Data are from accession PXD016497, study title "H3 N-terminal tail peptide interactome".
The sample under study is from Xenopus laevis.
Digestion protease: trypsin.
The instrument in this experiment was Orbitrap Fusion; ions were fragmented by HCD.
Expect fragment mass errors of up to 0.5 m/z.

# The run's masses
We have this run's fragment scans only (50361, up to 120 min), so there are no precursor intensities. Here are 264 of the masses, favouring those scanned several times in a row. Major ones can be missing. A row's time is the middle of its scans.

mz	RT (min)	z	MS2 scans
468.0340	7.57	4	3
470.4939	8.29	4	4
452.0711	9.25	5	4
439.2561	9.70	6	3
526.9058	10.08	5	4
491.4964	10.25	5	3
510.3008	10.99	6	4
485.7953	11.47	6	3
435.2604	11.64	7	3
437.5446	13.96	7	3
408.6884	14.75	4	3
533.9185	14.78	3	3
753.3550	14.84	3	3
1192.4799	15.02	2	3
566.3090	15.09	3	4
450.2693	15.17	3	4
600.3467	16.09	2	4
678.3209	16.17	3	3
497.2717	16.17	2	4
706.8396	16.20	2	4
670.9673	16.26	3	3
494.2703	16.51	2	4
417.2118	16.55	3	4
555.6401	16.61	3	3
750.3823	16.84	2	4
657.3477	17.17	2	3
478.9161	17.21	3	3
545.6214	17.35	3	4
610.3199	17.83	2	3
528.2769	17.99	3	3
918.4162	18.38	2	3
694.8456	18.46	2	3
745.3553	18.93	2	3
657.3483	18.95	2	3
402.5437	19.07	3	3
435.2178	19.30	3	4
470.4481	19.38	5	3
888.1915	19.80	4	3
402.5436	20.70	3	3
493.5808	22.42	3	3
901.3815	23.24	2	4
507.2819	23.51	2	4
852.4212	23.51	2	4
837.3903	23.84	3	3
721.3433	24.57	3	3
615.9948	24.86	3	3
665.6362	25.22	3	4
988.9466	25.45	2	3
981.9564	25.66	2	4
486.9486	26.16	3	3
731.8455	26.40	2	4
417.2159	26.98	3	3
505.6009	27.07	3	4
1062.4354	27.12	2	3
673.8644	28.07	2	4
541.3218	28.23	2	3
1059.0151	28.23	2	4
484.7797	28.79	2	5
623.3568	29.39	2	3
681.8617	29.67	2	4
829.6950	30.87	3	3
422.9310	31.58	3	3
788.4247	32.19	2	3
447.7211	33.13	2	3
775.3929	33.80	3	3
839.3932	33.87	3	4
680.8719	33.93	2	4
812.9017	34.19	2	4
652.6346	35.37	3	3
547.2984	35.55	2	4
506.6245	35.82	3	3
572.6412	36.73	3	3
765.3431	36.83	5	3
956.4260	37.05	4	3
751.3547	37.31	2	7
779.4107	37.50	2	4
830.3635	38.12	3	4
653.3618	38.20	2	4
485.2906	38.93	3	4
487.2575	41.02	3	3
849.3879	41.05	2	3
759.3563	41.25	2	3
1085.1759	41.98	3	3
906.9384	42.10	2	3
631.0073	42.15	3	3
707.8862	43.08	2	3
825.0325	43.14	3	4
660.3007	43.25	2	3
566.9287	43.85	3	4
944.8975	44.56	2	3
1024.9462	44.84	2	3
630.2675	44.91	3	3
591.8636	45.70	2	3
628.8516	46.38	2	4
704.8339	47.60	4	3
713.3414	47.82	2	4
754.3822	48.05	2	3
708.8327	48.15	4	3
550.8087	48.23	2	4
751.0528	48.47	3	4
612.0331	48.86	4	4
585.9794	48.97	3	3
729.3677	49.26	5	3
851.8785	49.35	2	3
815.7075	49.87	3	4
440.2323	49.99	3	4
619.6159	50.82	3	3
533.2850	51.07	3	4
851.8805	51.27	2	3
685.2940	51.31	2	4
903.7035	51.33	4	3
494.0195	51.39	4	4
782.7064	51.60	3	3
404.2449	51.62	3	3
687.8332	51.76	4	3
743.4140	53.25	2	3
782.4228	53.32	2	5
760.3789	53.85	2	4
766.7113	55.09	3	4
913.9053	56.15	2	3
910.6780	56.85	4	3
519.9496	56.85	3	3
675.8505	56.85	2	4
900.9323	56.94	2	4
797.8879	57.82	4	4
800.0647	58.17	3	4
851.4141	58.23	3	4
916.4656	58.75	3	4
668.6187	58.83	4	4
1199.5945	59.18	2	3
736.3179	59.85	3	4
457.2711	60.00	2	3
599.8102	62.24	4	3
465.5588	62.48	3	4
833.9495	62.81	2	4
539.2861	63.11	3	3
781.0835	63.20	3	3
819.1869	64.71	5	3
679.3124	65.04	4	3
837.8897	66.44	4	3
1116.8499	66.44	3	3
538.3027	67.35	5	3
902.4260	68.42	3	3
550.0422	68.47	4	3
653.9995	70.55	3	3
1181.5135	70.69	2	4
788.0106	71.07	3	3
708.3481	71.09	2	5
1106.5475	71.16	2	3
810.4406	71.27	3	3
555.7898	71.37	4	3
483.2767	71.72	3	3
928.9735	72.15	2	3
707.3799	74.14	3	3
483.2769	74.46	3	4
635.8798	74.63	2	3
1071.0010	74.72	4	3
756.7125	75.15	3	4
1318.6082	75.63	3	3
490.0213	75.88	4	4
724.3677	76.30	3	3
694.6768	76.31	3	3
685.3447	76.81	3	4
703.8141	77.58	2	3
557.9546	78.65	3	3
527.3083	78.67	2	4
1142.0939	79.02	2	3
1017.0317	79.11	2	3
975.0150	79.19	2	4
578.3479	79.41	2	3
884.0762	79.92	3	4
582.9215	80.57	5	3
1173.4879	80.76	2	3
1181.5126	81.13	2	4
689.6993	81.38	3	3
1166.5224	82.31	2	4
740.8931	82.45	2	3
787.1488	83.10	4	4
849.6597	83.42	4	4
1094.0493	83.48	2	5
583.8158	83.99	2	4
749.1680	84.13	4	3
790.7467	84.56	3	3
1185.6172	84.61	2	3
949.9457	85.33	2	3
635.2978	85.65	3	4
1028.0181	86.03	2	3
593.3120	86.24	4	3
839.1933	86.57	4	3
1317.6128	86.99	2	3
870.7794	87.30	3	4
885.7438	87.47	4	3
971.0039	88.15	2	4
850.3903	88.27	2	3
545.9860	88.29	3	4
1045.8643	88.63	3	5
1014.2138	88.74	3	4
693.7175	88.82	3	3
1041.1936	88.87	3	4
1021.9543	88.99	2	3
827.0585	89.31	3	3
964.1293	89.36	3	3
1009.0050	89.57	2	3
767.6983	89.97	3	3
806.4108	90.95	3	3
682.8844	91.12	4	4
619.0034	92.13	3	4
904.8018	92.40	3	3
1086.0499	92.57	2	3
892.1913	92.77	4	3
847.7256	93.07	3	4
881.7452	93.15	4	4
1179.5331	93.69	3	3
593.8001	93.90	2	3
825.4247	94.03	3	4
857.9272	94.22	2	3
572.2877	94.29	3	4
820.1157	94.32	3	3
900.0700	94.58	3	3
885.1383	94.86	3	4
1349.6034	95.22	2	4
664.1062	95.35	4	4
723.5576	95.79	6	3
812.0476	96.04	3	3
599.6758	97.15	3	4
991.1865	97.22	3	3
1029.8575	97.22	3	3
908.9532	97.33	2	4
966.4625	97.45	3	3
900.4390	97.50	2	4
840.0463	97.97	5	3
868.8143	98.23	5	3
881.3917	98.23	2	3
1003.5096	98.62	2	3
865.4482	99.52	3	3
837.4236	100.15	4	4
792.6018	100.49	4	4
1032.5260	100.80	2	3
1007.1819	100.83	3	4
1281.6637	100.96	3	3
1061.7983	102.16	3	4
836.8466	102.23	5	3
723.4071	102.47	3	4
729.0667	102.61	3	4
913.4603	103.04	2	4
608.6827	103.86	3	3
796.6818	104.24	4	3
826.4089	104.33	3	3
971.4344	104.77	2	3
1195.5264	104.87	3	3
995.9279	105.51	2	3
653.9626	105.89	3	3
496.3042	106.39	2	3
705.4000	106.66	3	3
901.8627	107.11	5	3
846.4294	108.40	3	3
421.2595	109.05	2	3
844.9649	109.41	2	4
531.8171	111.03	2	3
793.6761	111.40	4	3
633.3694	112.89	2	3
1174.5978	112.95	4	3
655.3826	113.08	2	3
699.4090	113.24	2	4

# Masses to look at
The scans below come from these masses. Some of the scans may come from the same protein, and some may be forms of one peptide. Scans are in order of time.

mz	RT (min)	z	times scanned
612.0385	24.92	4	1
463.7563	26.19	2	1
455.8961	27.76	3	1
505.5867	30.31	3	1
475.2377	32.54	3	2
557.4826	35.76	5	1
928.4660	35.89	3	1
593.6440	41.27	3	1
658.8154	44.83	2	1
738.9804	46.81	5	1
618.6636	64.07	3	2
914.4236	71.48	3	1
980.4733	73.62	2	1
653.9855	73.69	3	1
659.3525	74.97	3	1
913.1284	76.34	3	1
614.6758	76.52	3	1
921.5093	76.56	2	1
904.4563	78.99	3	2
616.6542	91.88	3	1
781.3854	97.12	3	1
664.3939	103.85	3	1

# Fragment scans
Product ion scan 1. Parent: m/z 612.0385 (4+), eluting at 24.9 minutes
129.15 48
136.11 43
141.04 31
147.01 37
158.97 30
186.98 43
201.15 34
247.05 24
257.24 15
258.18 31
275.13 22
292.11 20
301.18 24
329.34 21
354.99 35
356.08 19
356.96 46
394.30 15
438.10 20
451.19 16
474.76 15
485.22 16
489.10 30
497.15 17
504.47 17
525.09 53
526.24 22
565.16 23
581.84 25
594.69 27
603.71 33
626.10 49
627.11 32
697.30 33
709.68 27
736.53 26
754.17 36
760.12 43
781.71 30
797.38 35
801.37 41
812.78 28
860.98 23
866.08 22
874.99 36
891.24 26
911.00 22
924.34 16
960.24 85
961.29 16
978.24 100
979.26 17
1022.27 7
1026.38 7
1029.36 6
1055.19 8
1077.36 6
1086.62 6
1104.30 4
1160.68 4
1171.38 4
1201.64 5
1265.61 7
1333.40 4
Suggested sequence: GELSEDRHKQYEEFATSYQK (0.98)
Protein: Regulator of nonsense transcripts 2 (upf2.S, Q498G1)
Assignments:
129.15 48 n/a
136.11 43 imm(Y)
141.04 31 n/a
147.01 37 y1
158.97 30 a2
186.98 43 b2
201.15 34 n/a
247.05 24 n/a
257.24 15 n/a
258.18 31 n/a
275.13 22 y2
292.11 20 n/a
301.18 24 n/a
329.34 21 n/a
354.99 35 n/a
356.08 19 n/a
356.96 46 n/a
394.30 15 b7 2+ or b10 3+
438.10 20 y3
451.19 16 n/a
474.76 15 n/a
485.22 16 n/a
489.10 30 n/a
497.15 17 n/a
504.47 17 n/a
525.09 53 y4
526.24 22 y4 iso1
565.16 23 n/a
581.84 25 b10-H2O 2+
594.69 27 n/a
603.71 33 n/a
626.10 49 y5
627.11 32 n/a
697.30 33 y6
709.68 27 n/a
736.53 26 n/a
754.17 36 n/a
760.12 43 n/a
781.71 30 n/a
797.38 35 n/a
801.37 41 b13 2+
812.78 28 n/a
860.98 23 n/a
866.08 22 b14-H2O 2+
874.99 36 b14 2+
891.24 26 n/a
911.00 22 n/a
924.34 16 b8
960.24 85 n/a
961.29 16 n/a
978.24 100 n/a
979.26 17 n/a
1022.27 7 n/a
1026.38 7 n/a
1029.36 6 n/a
1055.19 8 n/a
1077.36 6 n/a
1086.62 6 n/a
1104.30 4 n/a
1160.68 4 n/a
1171.38 4 n/a
1201.64 5 n/a
1265.61 7 y10
1333.40 4 n/a

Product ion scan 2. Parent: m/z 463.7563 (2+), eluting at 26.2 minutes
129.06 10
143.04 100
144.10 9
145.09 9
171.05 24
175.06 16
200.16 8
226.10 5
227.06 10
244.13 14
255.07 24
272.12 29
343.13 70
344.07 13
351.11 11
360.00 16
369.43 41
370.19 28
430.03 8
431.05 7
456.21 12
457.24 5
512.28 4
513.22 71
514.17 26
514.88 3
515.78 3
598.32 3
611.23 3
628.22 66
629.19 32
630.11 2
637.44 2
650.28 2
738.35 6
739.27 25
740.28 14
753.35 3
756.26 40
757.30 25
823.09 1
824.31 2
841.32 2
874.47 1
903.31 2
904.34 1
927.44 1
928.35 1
Suggested sequence: GLQDGLAPR (0.50); GLQDGIAPR (0.50)
Protein: Ubiquitin carboxyl-terminal hydrolase (usp5.S, A0A8J0T4P2)
Assignments (top candidate):
129.06 10 n/a
143.04 100 a2
144.10 9 n/a
145.09 9 n/a
171.05 24 b2
175.06 16 y1
200.16 8 n/a
226.10 5 n/a
227.06 10 n/a
244.13 14 n/a
255.07 24 y2-NH3
272.12 29 y2
343.13 70 y3
344.07 13 n/a
351.11 11 n/a
360.00 16 n/a
369.43 41 n/a
370.19 28 n/a
430.03 8 n/a
431.05 7 n/a
456.21 12 y4
457.24 5 y4 iso1
512.28 4 n/a
513.22 71 y5
514.17 26 y5 iso1
514.88 3 n/a
515.78 3 n/a
598.32 3 n/a
611.23 3 y6-NH3
628.22 66 y6
629.19 32 y6 iso1
630.11 2 n/a
637.44 2 n/a
650.28 2 n/a
738.35 6 y7-H2O
739.27 25 y7-NH3
740.28 14 y7-NH3 iso1
753.35 3 n/a
756.26 40 y7
757.30 25 y7 iso1
823.09 1 n/a
824.31 2 n/a
841.32 2 n/a
874.47 1 n/a
903.31 2 n/a
904.34 1 n/a
927.44 1 n/a
928.35 1 n/a

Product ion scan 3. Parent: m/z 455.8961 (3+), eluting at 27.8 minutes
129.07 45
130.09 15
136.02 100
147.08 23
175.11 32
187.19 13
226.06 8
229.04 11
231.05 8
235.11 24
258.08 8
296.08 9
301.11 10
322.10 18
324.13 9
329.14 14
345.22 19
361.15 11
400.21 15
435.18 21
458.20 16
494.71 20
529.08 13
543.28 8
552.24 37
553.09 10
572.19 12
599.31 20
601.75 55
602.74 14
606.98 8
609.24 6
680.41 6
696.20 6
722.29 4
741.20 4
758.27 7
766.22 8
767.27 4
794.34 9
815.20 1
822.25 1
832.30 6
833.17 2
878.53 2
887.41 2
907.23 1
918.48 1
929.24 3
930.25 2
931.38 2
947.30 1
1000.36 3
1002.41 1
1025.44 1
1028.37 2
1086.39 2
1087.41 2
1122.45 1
Suggested sequence: YVDRMEHIFR (0.99)
Protein: Ubiquitin carboxyl-terminal hydrolase (usp5.S, A0A8J0T4P2)
Assignments:
129.07 45 n/a
130.09 15 n/a
136.02 100 imm(Y)
147.08 23 n/a
175.11 32 y1
187.19 13 n/a
226.06 8 n/a
229.04 11 n/a
231.05 8 n/a
235.11 24 a2
258.08 8 n/a
296.08 9 n/a
301.11 10 n/a
322.10 18 y2
324.13 9 b5-H2O 2+ or y7-H2O 3+
329.14 14 n/a
345.22 19 n/a
361.15 11 n/a
400.21 15 n/a
435.18 21 y3
458.20 16 n/a
494.71 20 y7 2+
529.08 13 n/a
543.28 8 y8-H2O 2+
552.24 37 y8 2+
553.09 10 n/a
572.19 12 y4
599.31 20 n/a
601.75 55 y9 2+
602.74 14 n/a
606.98 8 n/a
609.24 6 n/a
680.41 6 n/a
696.20 6 n/a
722.29 4 n/a
741.20 4 n/a
758.27 7 n/a
766.22 8 n/a
767.27 4 n/a
794.34 9 b6
815.20 1 n/a
822.25 1 n/a
832.30 6 y6
833.17 2 y6 iso1
878.53 2 n/a
887.41 2 n/a
907.23 1 n/a
918.48 1 n/a
929.24 3 n/a
930.25 2 n/a
931.38 2 b7
947.30 1 n/a
1000.36 3 n/a
1002.41 1 n/a
1025.44 1 n/a
1028.37 2 n/a
1086.39 2 y8-NH3
1087.41 2 y8-NH3 iso1
1122.45 1 n/a

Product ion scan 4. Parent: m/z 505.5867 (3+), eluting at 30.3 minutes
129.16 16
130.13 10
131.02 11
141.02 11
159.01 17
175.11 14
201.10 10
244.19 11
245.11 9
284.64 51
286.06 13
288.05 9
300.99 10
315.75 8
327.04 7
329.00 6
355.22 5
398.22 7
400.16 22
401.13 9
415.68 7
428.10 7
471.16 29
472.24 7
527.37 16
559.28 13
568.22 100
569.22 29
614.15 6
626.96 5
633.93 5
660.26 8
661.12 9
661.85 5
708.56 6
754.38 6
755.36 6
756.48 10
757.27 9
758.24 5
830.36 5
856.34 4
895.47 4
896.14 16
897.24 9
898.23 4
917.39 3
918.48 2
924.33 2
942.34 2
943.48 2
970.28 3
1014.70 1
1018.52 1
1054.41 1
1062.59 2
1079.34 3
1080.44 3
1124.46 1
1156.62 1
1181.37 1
Suggested sequence: SAAESVSESVPAAGPR (0.99)
Protein: Ubiquitin carboxyl-terminal hydrolase (usp5.S, A0A8J0T4P2)
Assignments:
129.16 16 n/a
130.13 10 n/a
131.02 11 a2
141.02 11 b2-H2O
159.01 17 b2
175.11 14 y1
201.10 10 y4 2+
244.19 11 n/a
245.11 9 n/a
284.64 51 y6 2+
286.06 13 n/a
288.05 9 n/a
300.99 10 n/a
315.75 8 n/a
327.04 7 n/a
329.00 6 y3
355.22 5 n/a
398.22 7 n/a
400.16 22 y4
401.13 9 n/a
415.68 7 b9-H2O 2+
428.10 7 b5-H2O
471.16 29 y5
472.24 7 y5 iso1
527.37 16 n/a
559.28 13 n/a
568.22 100 y6
569.22 29 y6 iso1
614.15 6 b7-H2O
626.96 5 n/a
633.93 5 n/a
660.26 8 n/a
661.12 9 n/a
661.85 5 b15-H2O 2+
708.56 6 n/a
754.38 6 y8
755.36 6 n/a
756.48 10 n/a
757.27 9 n/a
758.24 5 n/a
830.36 5 b9-H2O
856.34 4 n/a
895.47 4 n/a
896.14 16 n/a
897.24 9 n/a
898.23 4 n/a
917.39 3 n/a
918.48 2 n/a
924.33 2 n/a
942.34 2 n/a
943.48 2 n/a
970.28 3 n/a
1014.70 1 n/a
1018.52 1 n/a
1054.41 1 n/a
1062.59 2 n/a
1079.34 3 n/a
1080.44 3 n/a
1124.46 1 n/a
1156.62 1 y12
1181.37 1 n/a

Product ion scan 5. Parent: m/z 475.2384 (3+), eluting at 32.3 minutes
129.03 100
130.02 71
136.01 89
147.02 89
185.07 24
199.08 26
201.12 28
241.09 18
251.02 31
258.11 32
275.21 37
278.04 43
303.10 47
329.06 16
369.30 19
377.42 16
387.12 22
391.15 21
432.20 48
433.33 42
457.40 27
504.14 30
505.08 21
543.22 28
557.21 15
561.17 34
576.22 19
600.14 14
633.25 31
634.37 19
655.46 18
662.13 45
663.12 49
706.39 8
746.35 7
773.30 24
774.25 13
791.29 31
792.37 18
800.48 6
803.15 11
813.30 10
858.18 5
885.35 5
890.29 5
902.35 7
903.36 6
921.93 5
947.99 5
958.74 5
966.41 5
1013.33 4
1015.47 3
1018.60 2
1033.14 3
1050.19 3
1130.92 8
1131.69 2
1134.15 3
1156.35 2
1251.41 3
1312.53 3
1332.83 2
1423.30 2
Suggested sequence: KFDLEETEEGVK (0.99)
Protein: Eukaryotic translation initiation factor 2 subunit 2 (eif2s2.L, Q6Q4H9)
Assignments:
129.03 100 y1-H2O
130.02 71 n/a
136.01 89 n/a
147.02 89 y1
185.07 24 n/a
199.08 26 n/a
201.12 28 n/a
241.09 18 n/a
251.02 31 n/a
258.11 32 b2-H2O
275.21 37 n/a
278.04 43 n/a
303.10 47 y3
329.06 16 n/a
369.30 19 n/a
377.42 16 n/a
387.12 22 y7-H2O 2+
391.15 21 b3
432.20 48 y4
433.33 42 n/a
457.40 27 n/a
504.14 30 b4
505.08 21 n/a
543.22 28 y5-H2O
557.21 15 n/a
561.17 34 y5
576.22 19 n/a
600.14 14 n/a
633.25 31 b5
634.37 19 n/a
655.46 18 n/a
662.13 45 y6
663.12 49 n/a
706.39 8 n/a
746.35 7 n/a
773.30 24 y7-H2O
774.25 13 y7-H2O iso1
791.29 31 y7
792.37 18 y7 iso1
800.48 6 n/a
803.15 11 n/a
813.30 10 n/a
858.18 5 n/a
885.35 5 n/a
890.29 5 n/a
902.35 7 y8-H2O
903.36 6 n/a
921.93 5 n/a
947.99 5 n/a
958.74 5 n/a
966.41 5 n/a
1013.33 4 n/a
1015.47 3 y9-H2O
1018.60 2 n/a
1033.14 3 n/a
1050.19 3 n/a
1130.92 8 n/a
1131.69 2 n/a
1134.15 3 n/a
1156.35 2 n/a
1251.41 3 n/a
1312.53 3 n/a
1332.83 2 n/a
1423.30 2 n/a

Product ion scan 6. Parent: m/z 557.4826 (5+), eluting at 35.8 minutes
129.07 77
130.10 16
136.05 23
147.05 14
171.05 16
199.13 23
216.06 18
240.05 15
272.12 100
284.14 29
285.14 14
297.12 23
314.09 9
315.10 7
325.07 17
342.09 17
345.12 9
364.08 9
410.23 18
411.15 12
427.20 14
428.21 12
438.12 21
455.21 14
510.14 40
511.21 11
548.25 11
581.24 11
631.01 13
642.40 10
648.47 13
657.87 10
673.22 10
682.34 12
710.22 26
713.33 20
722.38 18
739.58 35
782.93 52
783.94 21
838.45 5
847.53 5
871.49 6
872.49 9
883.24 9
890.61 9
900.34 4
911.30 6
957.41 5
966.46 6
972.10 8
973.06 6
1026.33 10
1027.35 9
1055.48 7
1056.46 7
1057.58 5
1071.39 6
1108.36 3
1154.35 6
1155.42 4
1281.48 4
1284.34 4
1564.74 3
Suggested sequence: LGNGLLSGEYSKPALEKDNDTAPEHK (0.99)
Protein: Ubiquitin carboxyl-terminal hydrolase (usp5.S, A0A8J0T4P2)
Assignments:
129.07 77 y1-H2O
130.10 16 n/a
136.05 23 imm(Y)
147.05 14 y1
171.05 16 b2
199.13 23 n/a
216.06 18 n/a
240.05 15 n/a
272.12 100 n/a
284.14 29 y2
285.14 14 n/a
297.12 23 n/a
314.09 9 a4
315.10 7 n/a
325.07 17 b4-NH3
342.09 17 b4
345.12 9 n/a
364.08 9 n/a
410.23 18 n/a
411.15 12 n/a
427.20 14 a5
428.21 12 n/a
438.12 21 b5-NH3
455.21 14 b5
510.14 40 y4
511.21 11 y4 iso1
548.25 11 n/a
581.24 11 y5
631.01 13 n/a
642.40 10 y11 2+ or y17-H2O 3+
648.47 13 y17 3+
657.87 10 n/a
673.22 10 n/a
682.34 12 y6
710.22 26 n/a
713.33 20 n/a
722.38 18 n/a
739.58 35 y20 3+
782.93 52 y14 2+
783.94 21 n/a
838.45 5 n/a
847.53 5 n/a
871.49 6 n/a
872.49 9 n/a
883.24 9 n/a
890.61 9 y16 2+
900.34 4 n/a
911.30 6 y8
957.41 5 n/a
966.46 6 n/a
972.10 8 y17 2+
973.06 6 n/a
1026.33 10 y9
1027.35 9 n/a
1055.48 7 n/a
1056.46 7 n/a
1057.58 5 n/a
1071.39 6 n/a
1108.36 3 y20 2+
1154.35 6 y10
1155.42 4 y10 iso1
1281.48 4 n/a
1284.34 4 n/a
1564.74 3 y14

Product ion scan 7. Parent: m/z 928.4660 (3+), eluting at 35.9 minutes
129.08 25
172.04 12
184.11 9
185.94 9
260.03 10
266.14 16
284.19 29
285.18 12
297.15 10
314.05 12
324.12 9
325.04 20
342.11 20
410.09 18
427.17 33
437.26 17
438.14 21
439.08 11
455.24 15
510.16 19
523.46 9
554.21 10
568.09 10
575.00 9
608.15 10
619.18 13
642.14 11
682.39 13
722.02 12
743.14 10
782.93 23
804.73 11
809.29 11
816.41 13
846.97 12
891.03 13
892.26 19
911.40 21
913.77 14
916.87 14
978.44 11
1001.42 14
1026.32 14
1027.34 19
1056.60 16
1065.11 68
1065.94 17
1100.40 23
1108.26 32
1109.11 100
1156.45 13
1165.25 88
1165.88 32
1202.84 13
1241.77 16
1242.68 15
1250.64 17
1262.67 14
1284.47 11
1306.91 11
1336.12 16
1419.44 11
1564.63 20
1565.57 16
The same neutral mass as scan 6, in a different charge state and at about the same time. The peaks in common include scan 6's y2, y4, y6, y8, y9, y14, y14 2+ and y20 2+.
Suggested sequence: LGNGLLSGEYSKPALEKDNDTAPEHK (0.99)
Protein: Ubiquitin carboxyl-terminal hydrolase (usp5.S, A0A8J0T4P2)
Assignments:
129.08 25 y1-H2O
172.04 12 n/a
184.11 9 n/a
185.94 9 n/a
260.03 10 n/a
266.14 16 y2-H2O
284.19 29 y2
285.18 12 n/a
297.15 10 n/a
314.05 12 n/a
324.12 9 b4-H2O
325.04 20 b4-NH3
342.11 20 b4
410.09 18 n/a
427.17 33 a5
437.26 17 b5-H2O
438.14 21 b5-NH3
439.08 11 n/a
455.24 15 b5
510.16 19 y4
523.46 9 n/a
554.21 10 n/a
568.09 10 n/a
575.00 9 n/a
608.15 10 n/a
619.18 13 n/a
642.14 11 n/a
682.39 13 y6
722.02 12 n/a
743.14 10 n/a
782.93 23 y14 2+
804.73 11 n/a
809.29 11 n/a
816.41 13 n/a
846.97 12 y15 2+
891.03 13 n/a
892.26 19 n/a
911.40 21 y8
913.77 14 n/a
916.87 14 n/a
978.44 11 n/a
1001.42 14 n/a
1026.32 14 y9
1027.34 19 n/a
1056.60 16 n/a
1065.11 68 y19 2+
1065.94 17 n/a
1100.40 23 n/a
1108.26 32 y20 2+
1109.11 100 n/a
1156.45 13 n/a
1165.25 88 y21 2+
1165.88 32 n/a
1202.84 13 n/a
1241.77 16 b24-H2O 2+ or y23-NH3 2+
1242.68 15 n/a
1250.64 17 n/a
1262.67 14 n/a
1284.47 11 n/a
1306.91 11 n/a
1336.12 16 y25 2+
1419.44 11 n/a
1564.63 20 y14
1565.57 16 y14 iso1

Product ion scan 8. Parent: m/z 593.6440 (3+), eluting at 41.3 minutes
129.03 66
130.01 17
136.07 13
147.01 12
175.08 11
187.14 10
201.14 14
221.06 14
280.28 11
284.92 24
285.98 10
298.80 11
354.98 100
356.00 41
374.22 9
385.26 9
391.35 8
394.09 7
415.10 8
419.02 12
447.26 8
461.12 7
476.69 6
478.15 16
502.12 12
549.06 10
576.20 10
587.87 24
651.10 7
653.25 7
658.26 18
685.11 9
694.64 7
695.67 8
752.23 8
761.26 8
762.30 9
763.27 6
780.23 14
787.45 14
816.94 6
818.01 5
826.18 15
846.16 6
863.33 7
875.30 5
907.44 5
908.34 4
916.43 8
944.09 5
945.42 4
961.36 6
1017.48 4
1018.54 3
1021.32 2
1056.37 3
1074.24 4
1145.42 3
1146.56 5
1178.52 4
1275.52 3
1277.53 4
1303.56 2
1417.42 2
Relative to scan 5, this peptide measures about 355.22 Da heavier. Shared peaks include that scan's b3 and y1. Shifted by that mass: scan 5's y3 to 658.26 (y6 here), y4 to 787.45 (y7 here), y5 to 916.43 (y8 here), y6 to 1017.48 (y9 here), y7 to 1146.56 (y10 here).
Suggested sequence: KFDLEETEEGVKNLK (0.99)
Protein: Eukaryotic translation initiation factor 2 subunit 2 (eif2s2.L, Q6Q4H9)
Assignments:
129.03 66 y1-H2O
130.01 17 n/a
136.07 13 n/a
147.01 12 y1
175.08 11 n/a
187.14 10 n/a
201.14 14 n/a
221.06 14 n/a
280.28 11 n/a
284.92 24 n/a
285.98 10 n/a
298.80 11 n/a
354.98 100 n/a
356.00 41 n/a
374.22 9 y3
385.26 9 y7-H2O 2+
391.35 8 b3
394.09 7 y7 2+
415.10 8 n/a
419.02 12 n/a
447.26 8 n/a
461.12 7 n/a
476.69 6 n/a
478.15 16 n/a
502.12 12 y4 or y13 3+
549.06 10 n/a
576.20 10 n/a
587.87 24 precursor-H2O 3+
651.10 7 n/a
653.25 7 n/a
658.26 18 y6
685.11 9 n/a
694.64 7 n/a
695.67 8 n/a
752.23 8 y13 2+
761.26 8 n/a
762.30 9 b6
763.27 6 n/a
780.23 14 n/a
787.45 14 y7
816.94 6 n/a
818.01 5 n/a
826.18 15 y14 2+
846.16 6 n/a
863.33 7 b7
875.30 5 n/a
907.44 5 n/a
908.34 4 n/a
916.43 8 y8
944.09 5 n/a
945.42 4 n/a
961.36 6 n/a
1017.48 4 y9
1018.54 3 y9 iso1
1021.32 2 n/a
1056.37 3 n/a
1074.24 4 n/a
1145.42 3 n/a
1146.56 5 y10
1178.52 4 b10
1275.52 3 y11
1277.53 4 b11
1303.56 2 n/a
1417.42 2 n/a

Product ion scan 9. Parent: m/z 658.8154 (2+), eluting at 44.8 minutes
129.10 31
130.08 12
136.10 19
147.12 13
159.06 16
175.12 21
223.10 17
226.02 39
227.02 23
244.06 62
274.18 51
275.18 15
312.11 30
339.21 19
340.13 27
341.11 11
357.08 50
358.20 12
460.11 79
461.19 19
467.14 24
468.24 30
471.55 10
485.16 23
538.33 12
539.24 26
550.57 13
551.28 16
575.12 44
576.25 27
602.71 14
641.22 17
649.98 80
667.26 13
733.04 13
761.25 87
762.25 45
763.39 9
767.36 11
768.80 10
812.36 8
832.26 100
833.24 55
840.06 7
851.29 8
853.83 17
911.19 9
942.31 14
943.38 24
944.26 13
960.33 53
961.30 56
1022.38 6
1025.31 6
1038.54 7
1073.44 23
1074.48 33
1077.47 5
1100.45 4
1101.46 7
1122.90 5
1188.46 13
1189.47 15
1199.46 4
Suggested sequence: QDIQAWDGEVR (0.99)
Protein: Ubiquitin carboxyl-terminal hydrolase (usp5.S, A0A8J0T4P2)
Assignments:
129.10 31 n/a
130.08 12 n/a
136.10 19 n/a
147.12 13 n/a
159.06 16 imm(W)
175.12 21 y1
223.10 17 n/a
226.02 39 b2-H2O
227.02 23 n/a
244.06 62 b2
274.18 51 y2
275.18 15 n/a
312.11 30 n/a
339.21 19 b3-H2O
340.13 27 b3-NH3
341.11 11 n/a
357.08 50 b3
358.20 12 b3 iso1
460.11 79 y4
461.19 19 y4 iso1
467.14 24 b4-H2O
468.24 30 n/a
471.55 10 n/a
485.16 23 b4
538.33 12 n/a
539.24 26 b5-NH3
550.57 13 n/a
551.28 16 n/a
575.12 44 y5
576.25 27 n/a
602.71 14 n/a
641.22 17 n/a
649.98 80 precursor-H2O 2+
667.26 13 n/a
733.04 13 n/a
761.25 87 y6
762.25 45 y6 iso1
763.39 9 n/a
767.36 11 n/a
768.80 10 n/a
812.36 8 n/a
832.26 100 y7
833.24 55 y7 iso1
840.06 7 n/a
851.29 8 n/a
853.83 17 n/a
911.19 9 n/a
942.31 14 y8-H2O
943.38 24 y8-NH3
944.26 13 y8-NH3 iso1
960.33 53 y8
961.30 56 n/a
1022.38 6 n/a
1025.31 6 b9-H2O
1038.54 7 n/a
1073.44 23 y9
1074.48 33 n/a
1077.47 5 n/a
1100.45 4 n/a
1101.46 7 n/a
1122.90 5 n/a
1188.46 13 y10
1189.47 15 n/a
1199.46 4 n/a

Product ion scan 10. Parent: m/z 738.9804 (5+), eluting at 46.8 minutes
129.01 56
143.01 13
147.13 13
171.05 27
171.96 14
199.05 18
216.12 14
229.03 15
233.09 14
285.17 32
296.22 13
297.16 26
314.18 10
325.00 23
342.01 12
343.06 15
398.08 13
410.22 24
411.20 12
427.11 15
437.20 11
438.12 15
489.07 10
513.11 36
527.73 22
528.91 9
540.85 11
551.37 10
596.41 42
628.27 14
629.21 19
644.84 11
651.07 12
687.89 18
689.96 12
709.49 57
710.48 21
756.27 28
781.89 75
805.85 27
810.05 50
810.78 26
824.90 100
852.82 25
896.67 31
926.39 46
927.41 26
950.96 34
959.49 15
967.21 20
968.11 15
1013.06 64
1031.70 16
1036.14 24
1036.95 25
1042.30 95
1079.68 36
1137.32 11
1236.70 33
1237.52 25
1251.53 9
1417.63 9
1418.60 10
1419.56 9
Against scan 6, this peptide measures about 907.49 Da heavier. The peaks in common include that scan's b2 and b4. Shifted by that mass, divided by the ion's charge: that scan's y4 to 1417.63 (y13 here), y14 2+ to 1236.70 (y23 2+ here), y17 3+ to 950.96 (y26 3+ here).
Suggested sequence: LGNGLLSGEYSKPALEKDNDTAPEHKGLQDGIAPR (0.99)
Protein: Ubiquitin carboxyl-terminal hydrolase (usp5.S, A0A8J0T4P2)
Assignments:
129.01 56 n/a
143.01 13 a2
147.13 13 n/a
171.05 27 b2
171.96 14 n/a
199.05 18 n/a
216.12 14 n/a
229.03 15 n/a
233.09 14 n/a
285.17 32 b3
296.22 13 n/a
297.16 26 n/a
314.18 10 n/a
325.00 23 n/a
342.01 12 b4
343.06 15 y3
398.08 13 n/a
410.22 24 n/a
411.20 12 n/a
427.11 15 n/a
437.20 11 b5-H2O
438.12 15 b5-NH3 or y4-H2O
489.07 10 n/a
513.11 36 y5
527.73 22 y10 2+
528.91 9 n/a
540.85 11 n/a
551.37 10 n/a
596.41 42 y11 2+
628.27 14 y6
629.21 19 n/a
644.84 11 n/a
651.07 12 n/a
687.89 18 n/a
689.96 12 n/a
709.49 57 y13 2+
710.48 21 n/a
756.27 28 y7
781.89 75 n/a
805.85 27 n/a
810.05 50 n/a
810.78 26 n/a
824.90 100 y23 3+
852.82 25 y16 2+
896.67 31 y25 3+
926.39 46 y9
927.41 26 y9 iso1
950.96 34 y26 3+
959.49 15 n/a
967.21 20 n/a
968.11 15 n/a
1013.06 64 y28 3+
1031.70 16 y19 2+
1036.14 24 n/a
1036.95 25 n/a
1042.30 95 n/a
1079.68 36 y30 3+
1137.32 11 b22 2+
1236.70 33 y23 2+
1237.52 25 n/a
1251.53 9 n/a
1417.63 9 y13
1418.60 10 n/a
1419.56 9 n/a

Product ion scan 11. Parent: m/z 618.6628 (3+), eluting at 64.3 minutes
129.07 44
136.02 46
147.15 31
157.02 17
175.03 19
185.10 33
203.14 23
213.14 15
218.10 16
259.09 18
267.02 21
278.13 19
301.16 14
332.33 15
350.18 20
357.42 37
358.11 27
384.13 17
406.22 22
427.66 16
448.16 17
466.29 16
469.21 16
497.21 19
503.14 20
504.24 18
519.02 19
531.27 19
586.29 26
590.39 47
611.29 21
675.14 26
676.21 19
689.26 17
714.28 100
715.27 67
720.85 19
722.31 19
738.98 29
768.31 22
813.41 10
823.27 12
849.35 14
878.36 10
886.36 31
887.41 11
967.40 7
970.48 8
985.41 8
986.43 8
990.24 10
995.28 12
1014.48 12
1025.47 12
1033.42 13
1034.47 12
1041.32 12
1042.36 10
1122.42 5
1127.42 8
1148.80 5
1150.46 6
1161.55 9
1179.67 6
Suggested sequence: VGINYQPPTAVPNGDLAK (0.99)
Protein: a variant or close relative of Tubulin alpha chain (tuba, P08537)
Assignments:
129.07 44 a2 or y1-H2O
136.02 46 imm(Y)
147.15 31 y1
157.02 17 b2
175.03 19 n/a
185.10 33 n/a
203.14 23 n/a
213.14 15 n/a
218.10 16 y2
259.09 18 n/a
267.02 21 n/a
278.13 19 n/a
301.16 14 n/a
332.33 15 n/a
350.18 20 n/a
357.42 37 n/a
358.11 27 n/a
384.13 17 b4
406.22 22 n/a
427.66 16 n/a
448.16 17 n/a
466.29 16 n/a
469.21 16 n/a
497.21 19 n/a
503.14 20 y5
504.24 18 n/a
519.02 19 n/a
531.27 19 n/a
586.29 26 n/a
590.39 47 y12 2+
611.29 21 n/a
675.14 26 b6
676.21 19 n/a
689.26 17 n/a
714.28 100 y7
715.27 67 n/a
720.85 19 n/a
722.31 19 n/a
738.98 29 n/a
768.31 22 n/a
813.41 10 y8
823.27 12 n/a
849.35 14 y16 2+
878.36 10 y17 2+
886.36 31 n/a
887.41 11 n/a
967.40 7 y10-H2O
970.48 8 b9
985.41 8 y10
986.43 8 n/a
990.24 10 n/a
995.28 12 n/a
1014.48 12 n/a
1025.47 12 n/a
1033.42 13 n/a
1034.47 12 n/a
1041.32 12 b10
1042.36 10 b10 iso1
1122.42 5 b11-H2O
1127.42 8 n/a
1148.80 5 n/a
1150.46 6 n/a
1161.55 9 n/a
1179.67 6 y12

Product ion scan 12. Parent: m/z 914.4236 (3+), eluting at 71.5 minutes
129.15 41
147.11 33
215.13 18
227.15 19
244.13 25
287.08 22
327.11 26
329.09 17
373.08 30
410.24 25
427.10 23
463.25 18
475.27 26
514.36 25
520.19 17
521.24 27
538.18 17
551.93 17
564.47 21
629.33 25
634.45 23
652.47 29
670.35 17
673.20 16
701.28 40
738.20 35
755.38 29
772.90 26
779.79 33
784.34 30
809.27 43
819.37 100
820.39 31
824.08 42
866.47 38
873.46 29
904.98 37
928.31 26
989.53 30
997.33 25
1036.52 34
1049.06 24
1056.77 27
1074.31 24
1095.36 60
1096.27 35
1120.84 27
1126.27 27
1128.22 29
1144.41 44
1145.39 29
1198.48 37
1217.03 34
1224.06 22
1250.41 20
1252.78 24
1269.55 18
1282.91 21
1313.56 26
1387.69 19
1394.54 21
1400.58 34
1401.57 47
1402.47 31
Suggested sequence: AYHEQLSVSEITNACFEPSNQM[Oxidation]VK (0.90)
Protein: a variant or close relative of Tubulin alpha chain (tuba, P08537)
Assignments:
129.15 41 y1-H2O
147.11 33 y1
215.13 18 n/a
227.15 19 n/a
244.13 25 n/a
287.08 22 n/a
327.11 26 n/a
329.09 17 n/a
373.08 30 n/a
410.24 25 y7 2+
427.10 23 n/a
463.25 18 n/a
475.27 26 n/a
514.36 25 n/a
520.19 17 n/a
521.24 27 y4
538.18 17 n/a
551.93 17 n/a
564.47 21 n/a
629.33 25 b11 2+ or b5
634.45 23 n/a
652.47 29 n/a
670.35 17 n/a
673.20 16 n/a
701.28 40 n/a
738.20 35 n/a
755.38 29 n/a
772.90 26 n/a
779.79 33 n/a
784.34 30 n/a
809.27 43 n/a
819.37 100 y7
820.39 31 y7 iso1
824.08 42 b15 2+
866.47 38 n/a
873.46 29 n/a
904.98 37 n/a
928.31 26 b8
989.53 30 n/a
997.33 25 n/a
1036.52 34 n/a
1049.06 24 n/a
1056.77 27 y19 2+
1074.31 24 n/a
1095.36 60 y9
1096.27 35 y9 iso1
1120.84 27 y20 2+
1126.27 27 n/a
1128.22 29 n/a
1144.41 44 b10
1145.39 29 b10 iso1
1198.48 37 y10
1217.03 34 n/a
1224.06 22 n/a
1250.41 20 n/a
1252.78 24 n/a
1269.55 18 y11
1282.91 21 n/a
1313.56 26 n/a
1387.69 19 n/a
1394.54 21 n/a
1400.58 34 n/a
1401.57 47 n/a
1402.47 31 n/a

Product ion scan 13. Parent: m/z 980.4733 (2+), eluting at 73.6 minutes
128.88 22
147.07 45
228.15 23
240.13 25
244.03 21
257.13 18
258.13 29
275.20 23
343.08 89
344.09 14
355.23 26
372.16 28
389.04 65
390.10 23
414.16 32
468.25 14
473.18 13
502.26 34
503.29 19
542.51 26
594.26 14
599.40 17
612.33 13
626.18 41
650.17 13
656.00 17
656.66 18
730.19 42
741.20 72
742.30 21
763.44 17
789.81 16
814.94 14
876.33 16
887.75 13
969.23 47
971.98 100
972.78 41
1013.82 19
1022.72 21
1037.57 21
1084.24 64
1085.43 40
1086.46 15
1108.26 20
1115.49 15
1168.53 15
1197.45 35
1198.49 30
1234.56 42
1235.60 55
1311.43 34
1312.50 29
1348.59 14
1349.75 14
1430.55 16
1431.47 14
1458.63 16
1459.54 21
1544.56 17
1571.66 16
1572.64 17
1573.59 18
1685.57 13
Suggested sequence: RADAPDDLDDLNFLNQK (0.99)
Protein: Eukaryotic translation initiation factor 2 subunit 2 (eif2s2.L, Q6Q4H9)
Assignments:
128.88 22 a1 or y1-H2O
147.07 45 y1
228.15 23 b2
240.13 25 n/a
244.03 21 n/a
257.13 18 y2-H2O
258.13 29 y2-NH3
275.20 23 y2
343.08 89 b3
344.09 14 n/a
355.23 26 n/a
372.16 28 y3-NH3
389.04 65 y3
390.10 23 y3 iso1
414.16 32 b4
468.25 14 n/a
473.18 13 n/a
502.26 34 y4
503.29 19 n/a
542.51 26 n/a
594.26 14 n/a
599.40 17 b11 2+
612.33 13 n/a
626.18 41 b6
650.17 13 n/a
656.00 17 n/a
656.66 18 n/a
730.19 42 n/a
741.20 72 b7
742.30 21 b7 iso1
763.44 17 y6
789.81 16 n/a
814.94 14 n/a
876.33 16 y7
887.75 13 n/a
969.23 47 b9
971.98 100 n/a
972.78 41 n/a
1013.82 19 n/a
1022.72 21 n/a
1037.57 21 n/a
1084.24 64 b10
1085.43 40 b10 iso1
1086.46 15 n/a
1108.26 20 n/a
1115.49 15 n/a
1168.53 15 n/a
1197.45 35 b11
1198.49 30 b11 iso1
1234.56 42 n/a
1235.60 55 n/a
1311.43 34 b12
1312.50 29 b12 iso1
1348.59 14 n/a
1349.75 14 n/a
1430.55 16 a13
1431.47 14 n/a
1458.63 16 b13
1459.54 21 n/a
1544.56 17 n/a
1571.66 16 b14
1572.64 17 b14 iso1
1573.59 18 n/a
1685.57 13 b15

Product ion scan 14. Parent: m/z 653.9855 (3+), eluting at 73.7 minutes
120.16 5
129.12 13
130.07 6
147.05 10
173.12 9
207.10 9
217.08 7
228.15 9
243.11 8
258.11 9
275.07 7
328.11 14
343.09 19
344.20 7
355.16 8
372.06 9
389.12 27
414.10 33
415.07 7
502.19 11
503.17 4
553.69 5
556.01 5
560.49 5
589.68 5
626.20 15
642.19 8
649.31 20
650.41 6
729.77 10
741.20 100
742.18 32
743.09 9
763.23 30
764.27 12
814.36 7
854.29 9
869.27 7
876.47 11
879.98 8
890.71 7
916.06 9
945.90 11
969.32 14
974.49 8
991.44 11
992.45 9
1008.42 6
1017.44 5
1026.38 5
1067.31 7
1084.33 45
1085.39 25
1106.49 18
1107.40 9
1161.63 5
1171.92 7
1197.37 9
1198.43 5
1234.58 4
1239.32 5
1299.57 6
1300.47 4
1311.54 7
Same neutral mass as scan 13, in a different charge state and at about the same time. Recurring here: scan 13's b11, b12, y1, y2, y3, y4, y6 and y7.
Suggested sequence: RADAPDDLDDLNFLNQK (0.99)
Protein: Eukaryotic translation initiation factor 2 subunit 2 (eif2s2.L, Q6Q4H9)
Assignments:
120.16 5 n/a
129.12 13 n/a
130.07 6 n/a
147.05 10 y1
173.12 9 n/a
207.10 9 n/a
217.08 7 n/a
228.15 9 b2
243.11 8 n/a
258.11 9 y2-NH3
275.07 7 y2
328.11 14 n/a
343.09 19 b3
344.20 7 n/a
355.16 8 n/a
372.06 9 y3-NH3
389.12 27 y3
414.10 33 b4
415.07 7 b4 iso1
502.19 11 y4
503.17 4 y4 iso1
553.69 5 y9 2+
556.01 5 n/a
560.49 5 n/a
589.68 5 n/a
626.20 15 b6
642.19 8 n/a
649.31 20 y5
650.41 6 y5 iso1
729.77 10 b13 2+
741.20 100 b7
742.18 32 b7 iso1
743.09 9 n/a
763.23 30 y6
764.27 12 y6 iso1
814.36 7 n/a
854.29 9 b8
869.27 7 n/a
876.47 11 y7
879.98 8 n/a
890.71 7 n/a
916.06 9 n/a
945.90 11 n/a
969.32 14 b9
974.49 8 n/a
991.44 11 y8
992.45 9 y8 iso1
1008.42 6 n/a
1017.44 5 n/a
1026.38 5 n/a
1067.31 7 b10-NH3
1084.33 45 b10
1085.39 25 b10 iso1
1106.49 18 y9
1107.40 9 y9 iso1
1161.63 5 n/a
1171.92 7 n/a
1197.37 9 b11
1198.43 5 b11 iso1
1234.58 4 n/a
1239.32 5 n/a
1299.57 6 n/a
1300.47 4 n/a
1311.54 7 b12

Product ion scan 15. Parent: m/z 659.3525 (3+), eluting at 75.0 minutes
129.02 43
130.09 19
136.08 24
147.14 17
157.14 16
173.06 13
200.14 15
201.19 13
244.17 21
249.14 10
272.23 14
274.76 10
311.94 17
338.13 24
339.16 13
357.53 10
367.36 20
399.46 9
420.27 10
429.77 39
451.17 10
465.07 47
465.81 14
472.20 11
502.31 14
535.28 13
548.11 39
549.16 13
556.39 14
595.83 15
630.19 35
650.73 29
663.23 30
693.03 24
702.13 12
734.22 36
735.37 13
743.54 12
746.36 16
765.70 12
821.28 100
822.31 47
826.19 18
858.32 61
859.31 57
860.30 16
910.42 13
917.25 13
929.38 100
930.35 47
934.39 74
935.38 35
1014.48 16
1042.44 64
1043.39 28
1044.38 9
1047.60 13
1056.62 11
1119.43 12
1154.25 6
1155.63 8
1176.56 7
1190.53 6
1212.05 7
Suggested sequence: no confident match

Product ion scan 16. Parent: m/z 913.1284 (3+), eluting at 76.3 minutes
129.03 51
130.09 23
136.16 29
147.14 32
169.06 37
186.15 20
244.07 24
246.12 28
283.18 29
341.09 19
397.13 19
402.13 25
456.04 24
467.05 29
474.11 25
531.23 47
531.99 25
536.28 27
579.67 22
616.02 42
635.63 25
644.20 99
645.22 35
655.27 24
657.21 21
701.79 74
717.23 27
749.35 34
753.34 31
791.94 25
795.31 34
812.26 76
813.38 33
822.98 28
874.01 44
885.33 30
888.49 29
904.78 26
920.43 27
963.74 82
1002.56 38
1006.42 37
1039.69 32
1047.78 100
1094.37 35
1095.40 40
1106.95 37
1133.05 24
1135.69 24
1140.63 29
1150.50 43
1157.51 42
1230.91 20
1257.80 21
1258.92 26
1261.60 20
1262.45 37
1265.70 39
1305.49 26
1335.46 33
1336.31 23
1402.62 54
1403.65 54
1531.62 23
Suggested sequence: [Acetyl]-M[Oxidation]FHGIPAPANIGAPGNKPELYEEVK (0.90)
Protein: Vacuolar protein sorting-associated protein 28 homolog (vps28.S, Q7T0W4)
Assignments:
129.03 51 y1-H2O
130.09 23 n/a
136.16 29 imm(Y)
147.14 32 y1
169.06 37 n/a
186.15 20 n/a
244.07 24 n/a
246.12 28 y2
283.18 29 n/a
341.09 19 n/a
397.13 19 n/a
402.13 25 n/a
456.04 24 b3-H2O
467.05 29 n/a
474.11 25 b3
531.23 47 b4
531.99 25 n/a
536.28 27 n/a
579.67 22 n/a
616.02 42 n/a
635.63 25 n/a
644.20 99 b5
645.22 35 b5 iso1
655.27 24 n/a
657.21 21 n/a
701.79 74 y12 2+
717.23 27 b14 2+
749.35 34 n/a
753.34 31 n/a
791.94 25 n/a
795.31 34 n/a
812.26 76 b7
813.38 33 b7 iso1
822.98 28 n/a
874.01 44 n/a
885.33 30 n/a
888.49 29 n/a
904.78 26 n/a
920.43 27 n/a
963.74 82 y18 2+
1002.56 38 n/a
1006.42 37 y8
1039.69 32 n/a
1047.78 100 y20 2+
1094.37 35 b10
1095.40 40 n/a
1106.95 37 n/a
1133.05 24 y22 2+
1135.69 24 n/a
1140.63 29 n/a
1150.50 43 n/a
1157.51 42 n/a
1230.91 20 n/a
1257.80 21 n/a
1258.92 26 n/a
1261.60 20 n/a
1262.45 37 n/a
1265.70 39 n/a
1305.49 26 y11
1335.46 33 b13
1336.31 23 b13 iso1
1402.62 54 y12
1403.65 54 y12 iso1
1531.62 23 n/a

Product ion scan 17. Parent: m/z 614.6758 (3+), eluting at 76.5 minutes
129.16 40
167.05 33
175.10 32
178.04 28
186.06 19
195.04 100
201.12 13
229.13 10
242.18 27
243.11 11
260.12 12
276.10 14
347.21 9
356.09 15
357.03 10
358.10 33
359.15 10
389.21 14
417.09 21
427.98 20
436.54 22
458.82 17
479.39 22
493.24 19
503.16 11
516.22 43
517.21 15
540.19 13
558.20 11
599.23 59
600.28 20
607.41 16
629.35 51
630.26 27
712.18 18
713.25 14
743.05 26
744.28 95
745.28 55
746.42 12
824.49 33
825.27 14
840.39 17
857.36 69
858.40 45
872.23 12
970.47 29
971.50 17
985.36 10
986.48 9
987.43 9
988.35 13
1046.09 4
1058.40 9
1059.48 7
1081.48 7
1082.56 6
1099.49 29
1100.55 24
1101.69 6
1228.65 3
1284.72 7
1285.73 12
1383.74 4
Suggested sequence: GHYTVGKEIIDLVLER (0.99)
Protein: a variant or close relative of Tubulin alpha chain (tuba, P08537)
Assignments:
129.16 40 n/a
167.05 33 a2
175.10 32 y1
178.04 28 n/a
186.06 19 n/a
195.04 100 b2
201.12 13 n/a
229.13 10 n/a
242.18 27 n/a
243.11 11 n/a
260.12 12 n/a
276.10 14 n/a
347.21 9 n/a
356.09 15 n/a
357.03 10 n/a
358.10 33 b3
359.15 10 b3 iso1
389.21 14 n/a
417.09 21 y3
427.98 20 n/a
436.54 22 b8 2+
458.82 17 n/a
479.39 22 n/a
493.24 19 b9 2+
503.16 11 n/a
516.22 43 y4
517.21 15 y4 iso1
540.19 13 b5-H2O
558.20 11 b5
599.23 59 n/a
600.28 20 n/a
607.41 16 b11 2+
629.35 51 y5
630.26 27 y5 iso1
712.18 18 n/a
713.25 14 n/a
743.05 26 y13 2+
744.28 95 y6
745.28 55 y6 iso1
746.42 12 n/a
824.49 33 y14 2+
825.27 14 n/a
840.39 17 y7-NH3
857.36 69 y7
858.40 45 y7 iso1
872.23 12 b8
970.47 29 y8
971.50 17 y8 iso1
985.36 10 b9
986.48 9 n/a
987.43 9 n/a
988.35 13 n/a
1046.09 4 n/a
1058.40 9 n/a
1059.48 7 n/a
1081.48 7 n/a
1082.56 6 n/a
1099.49 29 y9
1100.55 24 y9 iso1
1101.69 6 n/a
1228.65 3 n/a
1284.72 7 y11
1285.73 12 n/a
1383.74 4 y12

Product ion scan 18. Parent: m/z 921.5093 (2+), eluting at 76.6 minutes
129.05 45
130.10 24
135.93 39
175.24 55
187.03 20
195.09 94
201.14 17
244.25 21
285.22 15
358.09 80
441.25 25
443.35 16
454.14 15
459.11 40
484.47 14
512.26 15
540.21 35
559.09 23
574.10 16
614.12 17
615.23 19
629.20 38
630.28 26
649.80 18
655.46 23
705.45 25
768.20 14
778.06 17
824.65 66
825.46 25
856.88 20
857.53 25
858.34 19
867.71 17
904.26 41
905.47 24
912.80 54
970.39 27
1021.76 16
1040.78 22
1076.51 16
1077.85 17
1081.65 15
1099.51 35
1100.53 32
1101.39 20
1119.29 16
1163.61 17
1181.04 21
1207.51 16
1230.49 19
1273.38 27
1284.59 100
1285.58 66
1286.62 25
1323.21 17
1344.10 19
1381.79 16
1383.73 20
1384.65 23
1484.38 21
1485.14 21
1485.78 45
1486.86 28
Same neutral mass as scan 17, at another charge and at about the same time. Shared peaks include that scan's y1, y5, y7, y8, y9, y11, y12 and y14 2+.
Suggested sequence: GHYTVGKEIIDLVLER (0.99)
Protein: a variant or close relative of Tubulin alpha chain (tuba, P08537)
Assignments:
129.05 45 n/a
130.10 24 n/a
135.93 39 imm(Y)
175.24 55 y1
187.03 20 n/a
195.09 94 b2
201.14 17 n/a
244.25 21 n/a
285.22 15 n/a
358.09 80 b3
441.25 25 b4-H2O
443.35 16 n/a
454.14 15 n/a
459.11 40 b4
484.47 14 n/a
512.26 15 n/a
540.21 35 b5-H2O
559.09 23 n/a
574.10 16 n/a
614.12 17 n/a
615.23 19 b6
629.20 38 y5
630.28 26 n/a
649.80 18 n/a
655.46 23 n/a
705.45 25 n/a
768.20 14 n/a
778.06 17 n/a
824.65 66 y14 2+
825.46 25 n/a
856.88 20 n/a
857.53 25 y7
858.34 19 n/a
867.71 17 n/a
904.26 41 n/a
905.47 24 n/a
912.80 54 precursor-H2O 2+
970.39 27 y8
1021.76 16 n/a
1040.78 22 n/a
1076.51 16 n/a
1077.85 17 n/a
1081.65 15 n/a
1099.51 35 y9
1100.53 32 n/a
1101.39 20 n/a
1119.29 16 n/a
1163.61 17 n/a
1181.04 21 n/a
1207.51 16 n/a
1230.49 19 n/a
1273.38 27 n/a
1284.59 100 y11
1285.58 66 y11 iso1
1286.62 25 n/a
1323.21 17 n/a
1344.10 19 n/a
1381.79 16 n/a
1383.73 20 y12
1384.65 23 n/a
1484.38 21 n/a
1485.14 21 n/a
1485.78 45 n/a
1486.86 28 n/a

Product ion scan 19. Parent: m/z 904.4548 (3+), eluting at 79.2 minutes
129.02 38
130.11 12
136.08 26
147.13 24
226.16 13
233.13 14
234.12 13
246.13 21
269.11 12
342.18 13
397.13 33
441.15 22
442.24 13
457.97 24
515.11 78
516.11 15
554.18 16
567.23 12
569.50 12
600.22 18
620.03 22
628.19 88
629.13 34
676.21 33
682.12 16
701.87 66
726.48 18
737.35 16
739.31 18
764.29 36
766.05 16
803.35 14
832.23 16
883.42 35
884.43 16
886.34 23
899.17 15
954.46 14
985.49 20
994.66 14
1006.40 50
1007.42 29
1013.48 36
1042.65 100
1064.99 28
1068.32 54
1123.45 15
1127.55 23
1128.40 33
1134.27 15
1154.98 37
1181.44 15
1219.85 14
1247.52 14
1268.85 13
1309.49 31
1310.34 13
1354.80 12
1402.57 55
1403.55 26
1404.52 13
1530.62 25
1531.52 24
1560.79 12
Suggested sequence: [Acetyl]-MFHGIPASANIGAPGNKPELYEEVK (0.99)
Protein: a variant or close relative of Vacuolar protein sorting-associated protein 28 homolog (vps28.S, Q7T0W4)
Assignments:
129.02 38 y1-H2O
130.11 12 n/a
136.08 26 imm(Y)
147.13 24 y1
226.16 13 n/a
233.13 14 n/a
234.12 13 n/a
246.13 21 y2
269.11 12 n/a
342.18 13 n/a
397.13 33 n/a
441.15 22 n/a
442.24 13 n/a
457.97 24 b3
515.11 78 b4
516.11 15 b4 iso1
554.18 16 n/a
567.23 12 n/a
569.50 12 b17 3+
600.22 18 a5
620.03 22 b12 2+
628.19 88 b5
629.13 34 b5 iso1
676.21 33 n/a
682.12 16 n/a
701.87 66 y12 2+
726.48 18 n/a
737.35 16 y13 2+
739.31 18 n/a
764.29 36 n/a
766.05 16 y14 2+
803.35 14 n/a
832.23 16 n/a
883.42 35 b8
884.43 16 b8 iso1
886.34 23 n/a
899.17 15 n/a
954.46 14 b9
985.49 20 n/a
994.66 14 n/a
1006.40 50 y8
1007.42 29 y8 iso1
1013.48 36 n/a
1042.65 100 y20 2+
1064.99 28 n/a
1068.32 54 b10
1123.45 15 n/a
1127.55 23 y22 2+
1128.40 33 n/a
1134.27 15 n/a
1154.98 37 n/a
1181.44 15 b11
1219.85 14 n/a
1247.52 14 n/a
1268.85 13 n/a
1309.49 31 b13
1310.34 13 b13 iso1
1354.80 12 n/a
1402.57 55 y12
1403.55 26 y12 iso1
1404.52 13 n/a
1530.62 25 y14
1531.52 24 y14 iso1
1560.79 12 n/a

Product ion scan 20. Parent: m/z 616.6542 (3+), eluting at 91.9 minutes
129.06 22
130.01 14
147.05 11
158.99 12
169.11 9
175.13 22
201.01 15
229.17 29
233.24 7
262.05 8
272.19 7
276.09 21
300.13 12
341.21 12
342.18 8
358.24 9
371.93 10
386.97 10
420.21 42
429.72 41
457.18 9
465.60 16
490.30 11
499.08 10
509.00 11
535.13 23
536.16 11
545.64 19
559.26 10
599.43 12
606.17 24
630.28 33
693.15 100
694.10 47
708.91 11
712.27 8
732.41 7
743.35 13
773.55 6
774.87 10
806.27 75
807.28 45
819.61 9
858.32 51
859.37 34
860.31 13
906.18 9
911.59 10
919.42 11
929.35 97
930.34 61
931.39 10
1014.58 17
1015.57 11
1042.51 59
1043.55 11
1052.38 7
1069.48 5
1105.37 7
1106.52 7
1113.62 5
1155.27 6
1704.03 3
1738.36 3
Suggested sequence: unidentified

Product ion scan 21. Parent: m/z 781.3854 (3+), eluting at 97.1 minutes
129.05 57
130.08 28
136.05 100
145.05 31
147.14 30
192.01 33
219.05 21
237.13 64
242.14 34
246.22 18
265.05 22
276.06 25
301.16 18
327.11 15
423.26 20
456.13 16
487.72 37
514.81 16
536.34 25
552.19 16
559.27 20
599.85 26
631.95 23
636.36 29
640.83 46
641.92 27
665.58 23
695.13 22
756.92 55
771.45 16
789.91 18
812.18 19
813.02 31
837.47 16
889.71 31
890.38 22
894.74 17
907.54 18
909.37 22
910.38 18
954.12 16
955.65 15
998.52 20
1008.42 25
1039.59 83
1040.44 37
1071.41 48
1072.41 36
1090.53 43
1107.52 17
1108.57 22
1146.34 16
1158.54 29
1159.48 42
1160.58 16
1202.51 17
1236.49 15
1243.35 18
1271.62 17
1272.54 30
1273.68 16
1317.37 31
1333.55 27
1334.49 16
Suggested sequence: YTGNEAQDVEKVVEDIEYLK (0.99)
Protein: a variant or close relative of NADH dehydrogenase [ubiquinone] 1 alpha subcomplex subunit 10, mitochondrial (ndufa10.S, Q6NTQ9)
Assignments:
129.05 57 y1-H2O
130.08 28 n/a
136.05 100 imm(Y)
145.05 31 n/a
147.14 30 y1
192.01 33 n/a
219.05 21 n/a
237.13 64 a2
242.14 34 y2-H2O
246.22 18 n/a
265.05 22 b2
276.06 25 n/a
301.16 18 n/a
327.11 15 n/a
423.26 20 y3
456.13 16 n/a
487.72 37 n/a
514.81 16 n/a
536.34 25 n/a
552.19 16 y4
559.27 20 n/a
599.85 26 n/a
631.95 23 n/a
636.36 29 b6
640.83 46 n/a
641.92 27 n/a
665.58 23 y5
695.13 22 n/a
756.92 55 n/a
771.45 16 n/a
789.91 18 y13 2+
812.18 19 n/a
813.02 31 n/a
837.47 16 n/a
889.71 31 y15 2+
890.38 22 n/a
894.74 17 n/a
907.54 18 n/a
909.37 22 y7
910.38 18 n/a
954.12 16 y16 2+
955.65 15 n/a
998.52 20 n/a
1008.42 25 y8
1039.59 83 y18 2+
1040.44 37 n/a
1071.41 48 n/a
1072.41 36 n/a
1090.53 43 n/a
1107.52 17 y9 or b10
1108.57 22 n/a
1146.34 16 n/a
1158.54 29 n/a
1159.48 42 n/a
1160.58 16 n/a
1202.51 17 n/a
1236.49 15 n/a
1243.35 18 n/a
1271.62 17 n/a
1272.54 30 n/a
1273.68 16 n/a
1317.37 31 n/a
1333.55 27 n/a
1334.49 16 n/a

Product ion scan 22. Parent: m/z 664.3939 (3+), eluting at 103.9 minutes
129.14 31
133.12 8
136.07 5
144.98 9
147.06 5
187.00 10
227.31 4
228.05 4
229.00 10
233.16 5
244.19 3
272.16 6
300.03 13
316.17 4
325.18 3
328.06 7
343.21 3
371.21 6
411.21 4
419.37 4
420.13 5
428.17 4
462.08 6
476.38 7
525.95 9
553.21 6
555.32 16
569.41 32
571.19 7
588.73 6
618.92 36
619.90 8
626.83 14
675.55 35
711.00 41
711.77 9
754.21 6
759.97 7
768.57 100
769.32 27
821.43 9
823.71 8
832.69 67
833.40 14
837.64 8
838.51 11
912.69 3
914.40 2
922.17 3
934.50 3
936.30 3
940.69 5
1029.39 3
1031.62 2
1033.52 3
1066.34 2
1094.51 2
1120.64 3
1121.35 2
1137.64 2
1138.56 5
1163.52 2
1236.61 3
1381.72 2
Suggested sequence: [Acetyl]-ADVKDALVSVLPTIRVPR (0.99)
Protein: Ubiquitin carboxyl-terminal hydrolase (usp5.S, A0A8J0T4P2)
Assignments:
129.14 31 n/a
133.12 8 n/a
136.07 5 n/a
144.98 9 n/a
147.06 5 n/a
187.00 10 n/a
227.31 4 n/a
228.05 4 n/a
229.00 10 b2
233.16 5 n/a
244.19 3 n/a
272.16 6 y2
300.03 13 a3
316.17 4 n/a
325.18 3 n/a
328.06 7 b3
343.21 3 n/a
371.21 6 y3
411.21 4 n/a
419.37 4 n/a
420.13 5 n/a
428.17 4 n/a
462.08 6 n/a
476.38 7 y8 2+
525.95 9 y9 2+
553.21 6 b5-H2O
555.32 16 y15 3+
569.41 32 y10 2+
571.19 7 b5
588.73 6 n/a
618.92 36 y11 2+
619.90 8 n/a
626.83 14 y17 3+
675.55 35 y12 2+
711.00 41 y13 2+
711.77 9 n/a
754.21 6 n/a
759.97 7 n/a
768.57 100 y14 2+
769.32 27 n/a
821.43 9 y7-NH3
823.71 8 y15-H2O 2+
832.69 67 y15 2+
833.40 14 n/a
837.64 8 n/a
838.51 11 y7
912.69 3 n/a
914.40 2 n/a
922.17 3 n/a
934.50 3 y8-NH3
936.30 3 n/a
940.69 5 n/a
1029.39 3 n/a
1031.62 2 n/a
1033.52 3 n/a
1066.34 2 n/a
1094.51 2 n/a
1120.64 3 y10-NH3
1121.35 2 n/a
1137.64 2 y10
1138.56 5 n/a
1163.52 2 n/a
1236.61 3 y11
1381.72 2 n/a

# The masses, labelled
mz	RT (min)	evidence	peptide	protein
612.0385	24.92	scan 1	GELSEDRHKQYEEFATSYQK	upf2.S
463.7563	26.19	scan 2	GLQDGLAPR (I or L uncertain)	usp5.S
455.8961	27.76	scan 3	YVDRMEHIFR	usp5.S
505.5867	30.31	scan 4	SAAESVSESVPAAGPR	usp5.S
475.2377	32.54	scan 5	KFDLEETEEGVK	eif2s2.L
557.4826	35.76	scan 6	LGNGLLSGEYSKPALEKDNDTAPEHK	usp5.S
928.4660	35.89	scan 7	LGNGLLSGEYSKPALEKDNDTAPEHK	usp5.S
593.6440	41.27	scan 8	KFDLEETEEGVKNLK	eif2s2.L
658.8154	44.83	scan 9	QDIQAWDGEVR	usp5.S
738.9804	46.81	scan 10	LGNGLLSGEYSKPALEKDNDTAPEHKGLQDGIAPR	usp5.S
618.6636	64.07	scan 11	VGINYQPPTAVPNGDLAK	a variant or close relative of tuba
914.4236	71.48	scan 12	AYHEQLSVSEITNACFEPSNQM[Oxidation]VK	a variant or close relative of tuba
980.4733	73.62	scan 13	RADAPDDLDDLNFLNQK	eif2s2.L
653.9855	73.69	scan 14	RADAPDDLDDLNFLNQK	eif2s2.L
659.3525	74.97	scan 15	unassigned	-
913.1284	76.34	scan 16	[Acetyl]-M[Oxidation]FHGIPAPANIGAPGNKPELYEEVK	vps28.S
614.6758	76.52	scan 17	GHYTVGKEIIDLVLER	a variant or close relative of tuba
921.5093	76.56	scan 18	GHYTVGKEIIDLVLER	a variant or close relative of tuba
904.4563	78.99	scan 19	[Acetyl]-MFHGIPASANIGAPGNKPELYEEVK	a variant or close relative of vps28.S
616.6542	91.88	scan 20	unassigned	-
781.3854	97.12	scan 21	YTGNEAQDVEKVVEDIEYLK	a variant or close relative of ndufa10.S
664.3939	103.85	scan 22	[Acetyl]-ADVKDALVSVLPTIRVPR	usp5.S

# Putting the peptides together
- Scans 2, 3, 4, 6, 7, 9, 10 and 22: 7 peptides of Ubiquitin carboxyl-terminal hydrolase (usp5.S, A0A8J0T4P2). These scans cover residues 2-19, 163-173, 353-362, 379-413 and 775-790 of its 855 residues.
- Scans 5, 8, 13 and 14: 3 peptides of Eukaryotic translation initiation factor 2 subunit 2 (eif2s2.L, Q6Q4H9). These scans cover residues 65-81 and 89-103 of its 335 residues.
- Scans 11, 12, 17 and 18: 3 peptides of Tubulin alpha chain (tuba, P08537) or of its close relatives.
- Scans 16 and 19: 2 peptides of Vacuolar protein sorting-associated protein 28 homolog (vps28.S, Q7T0W4) or of its close relatives.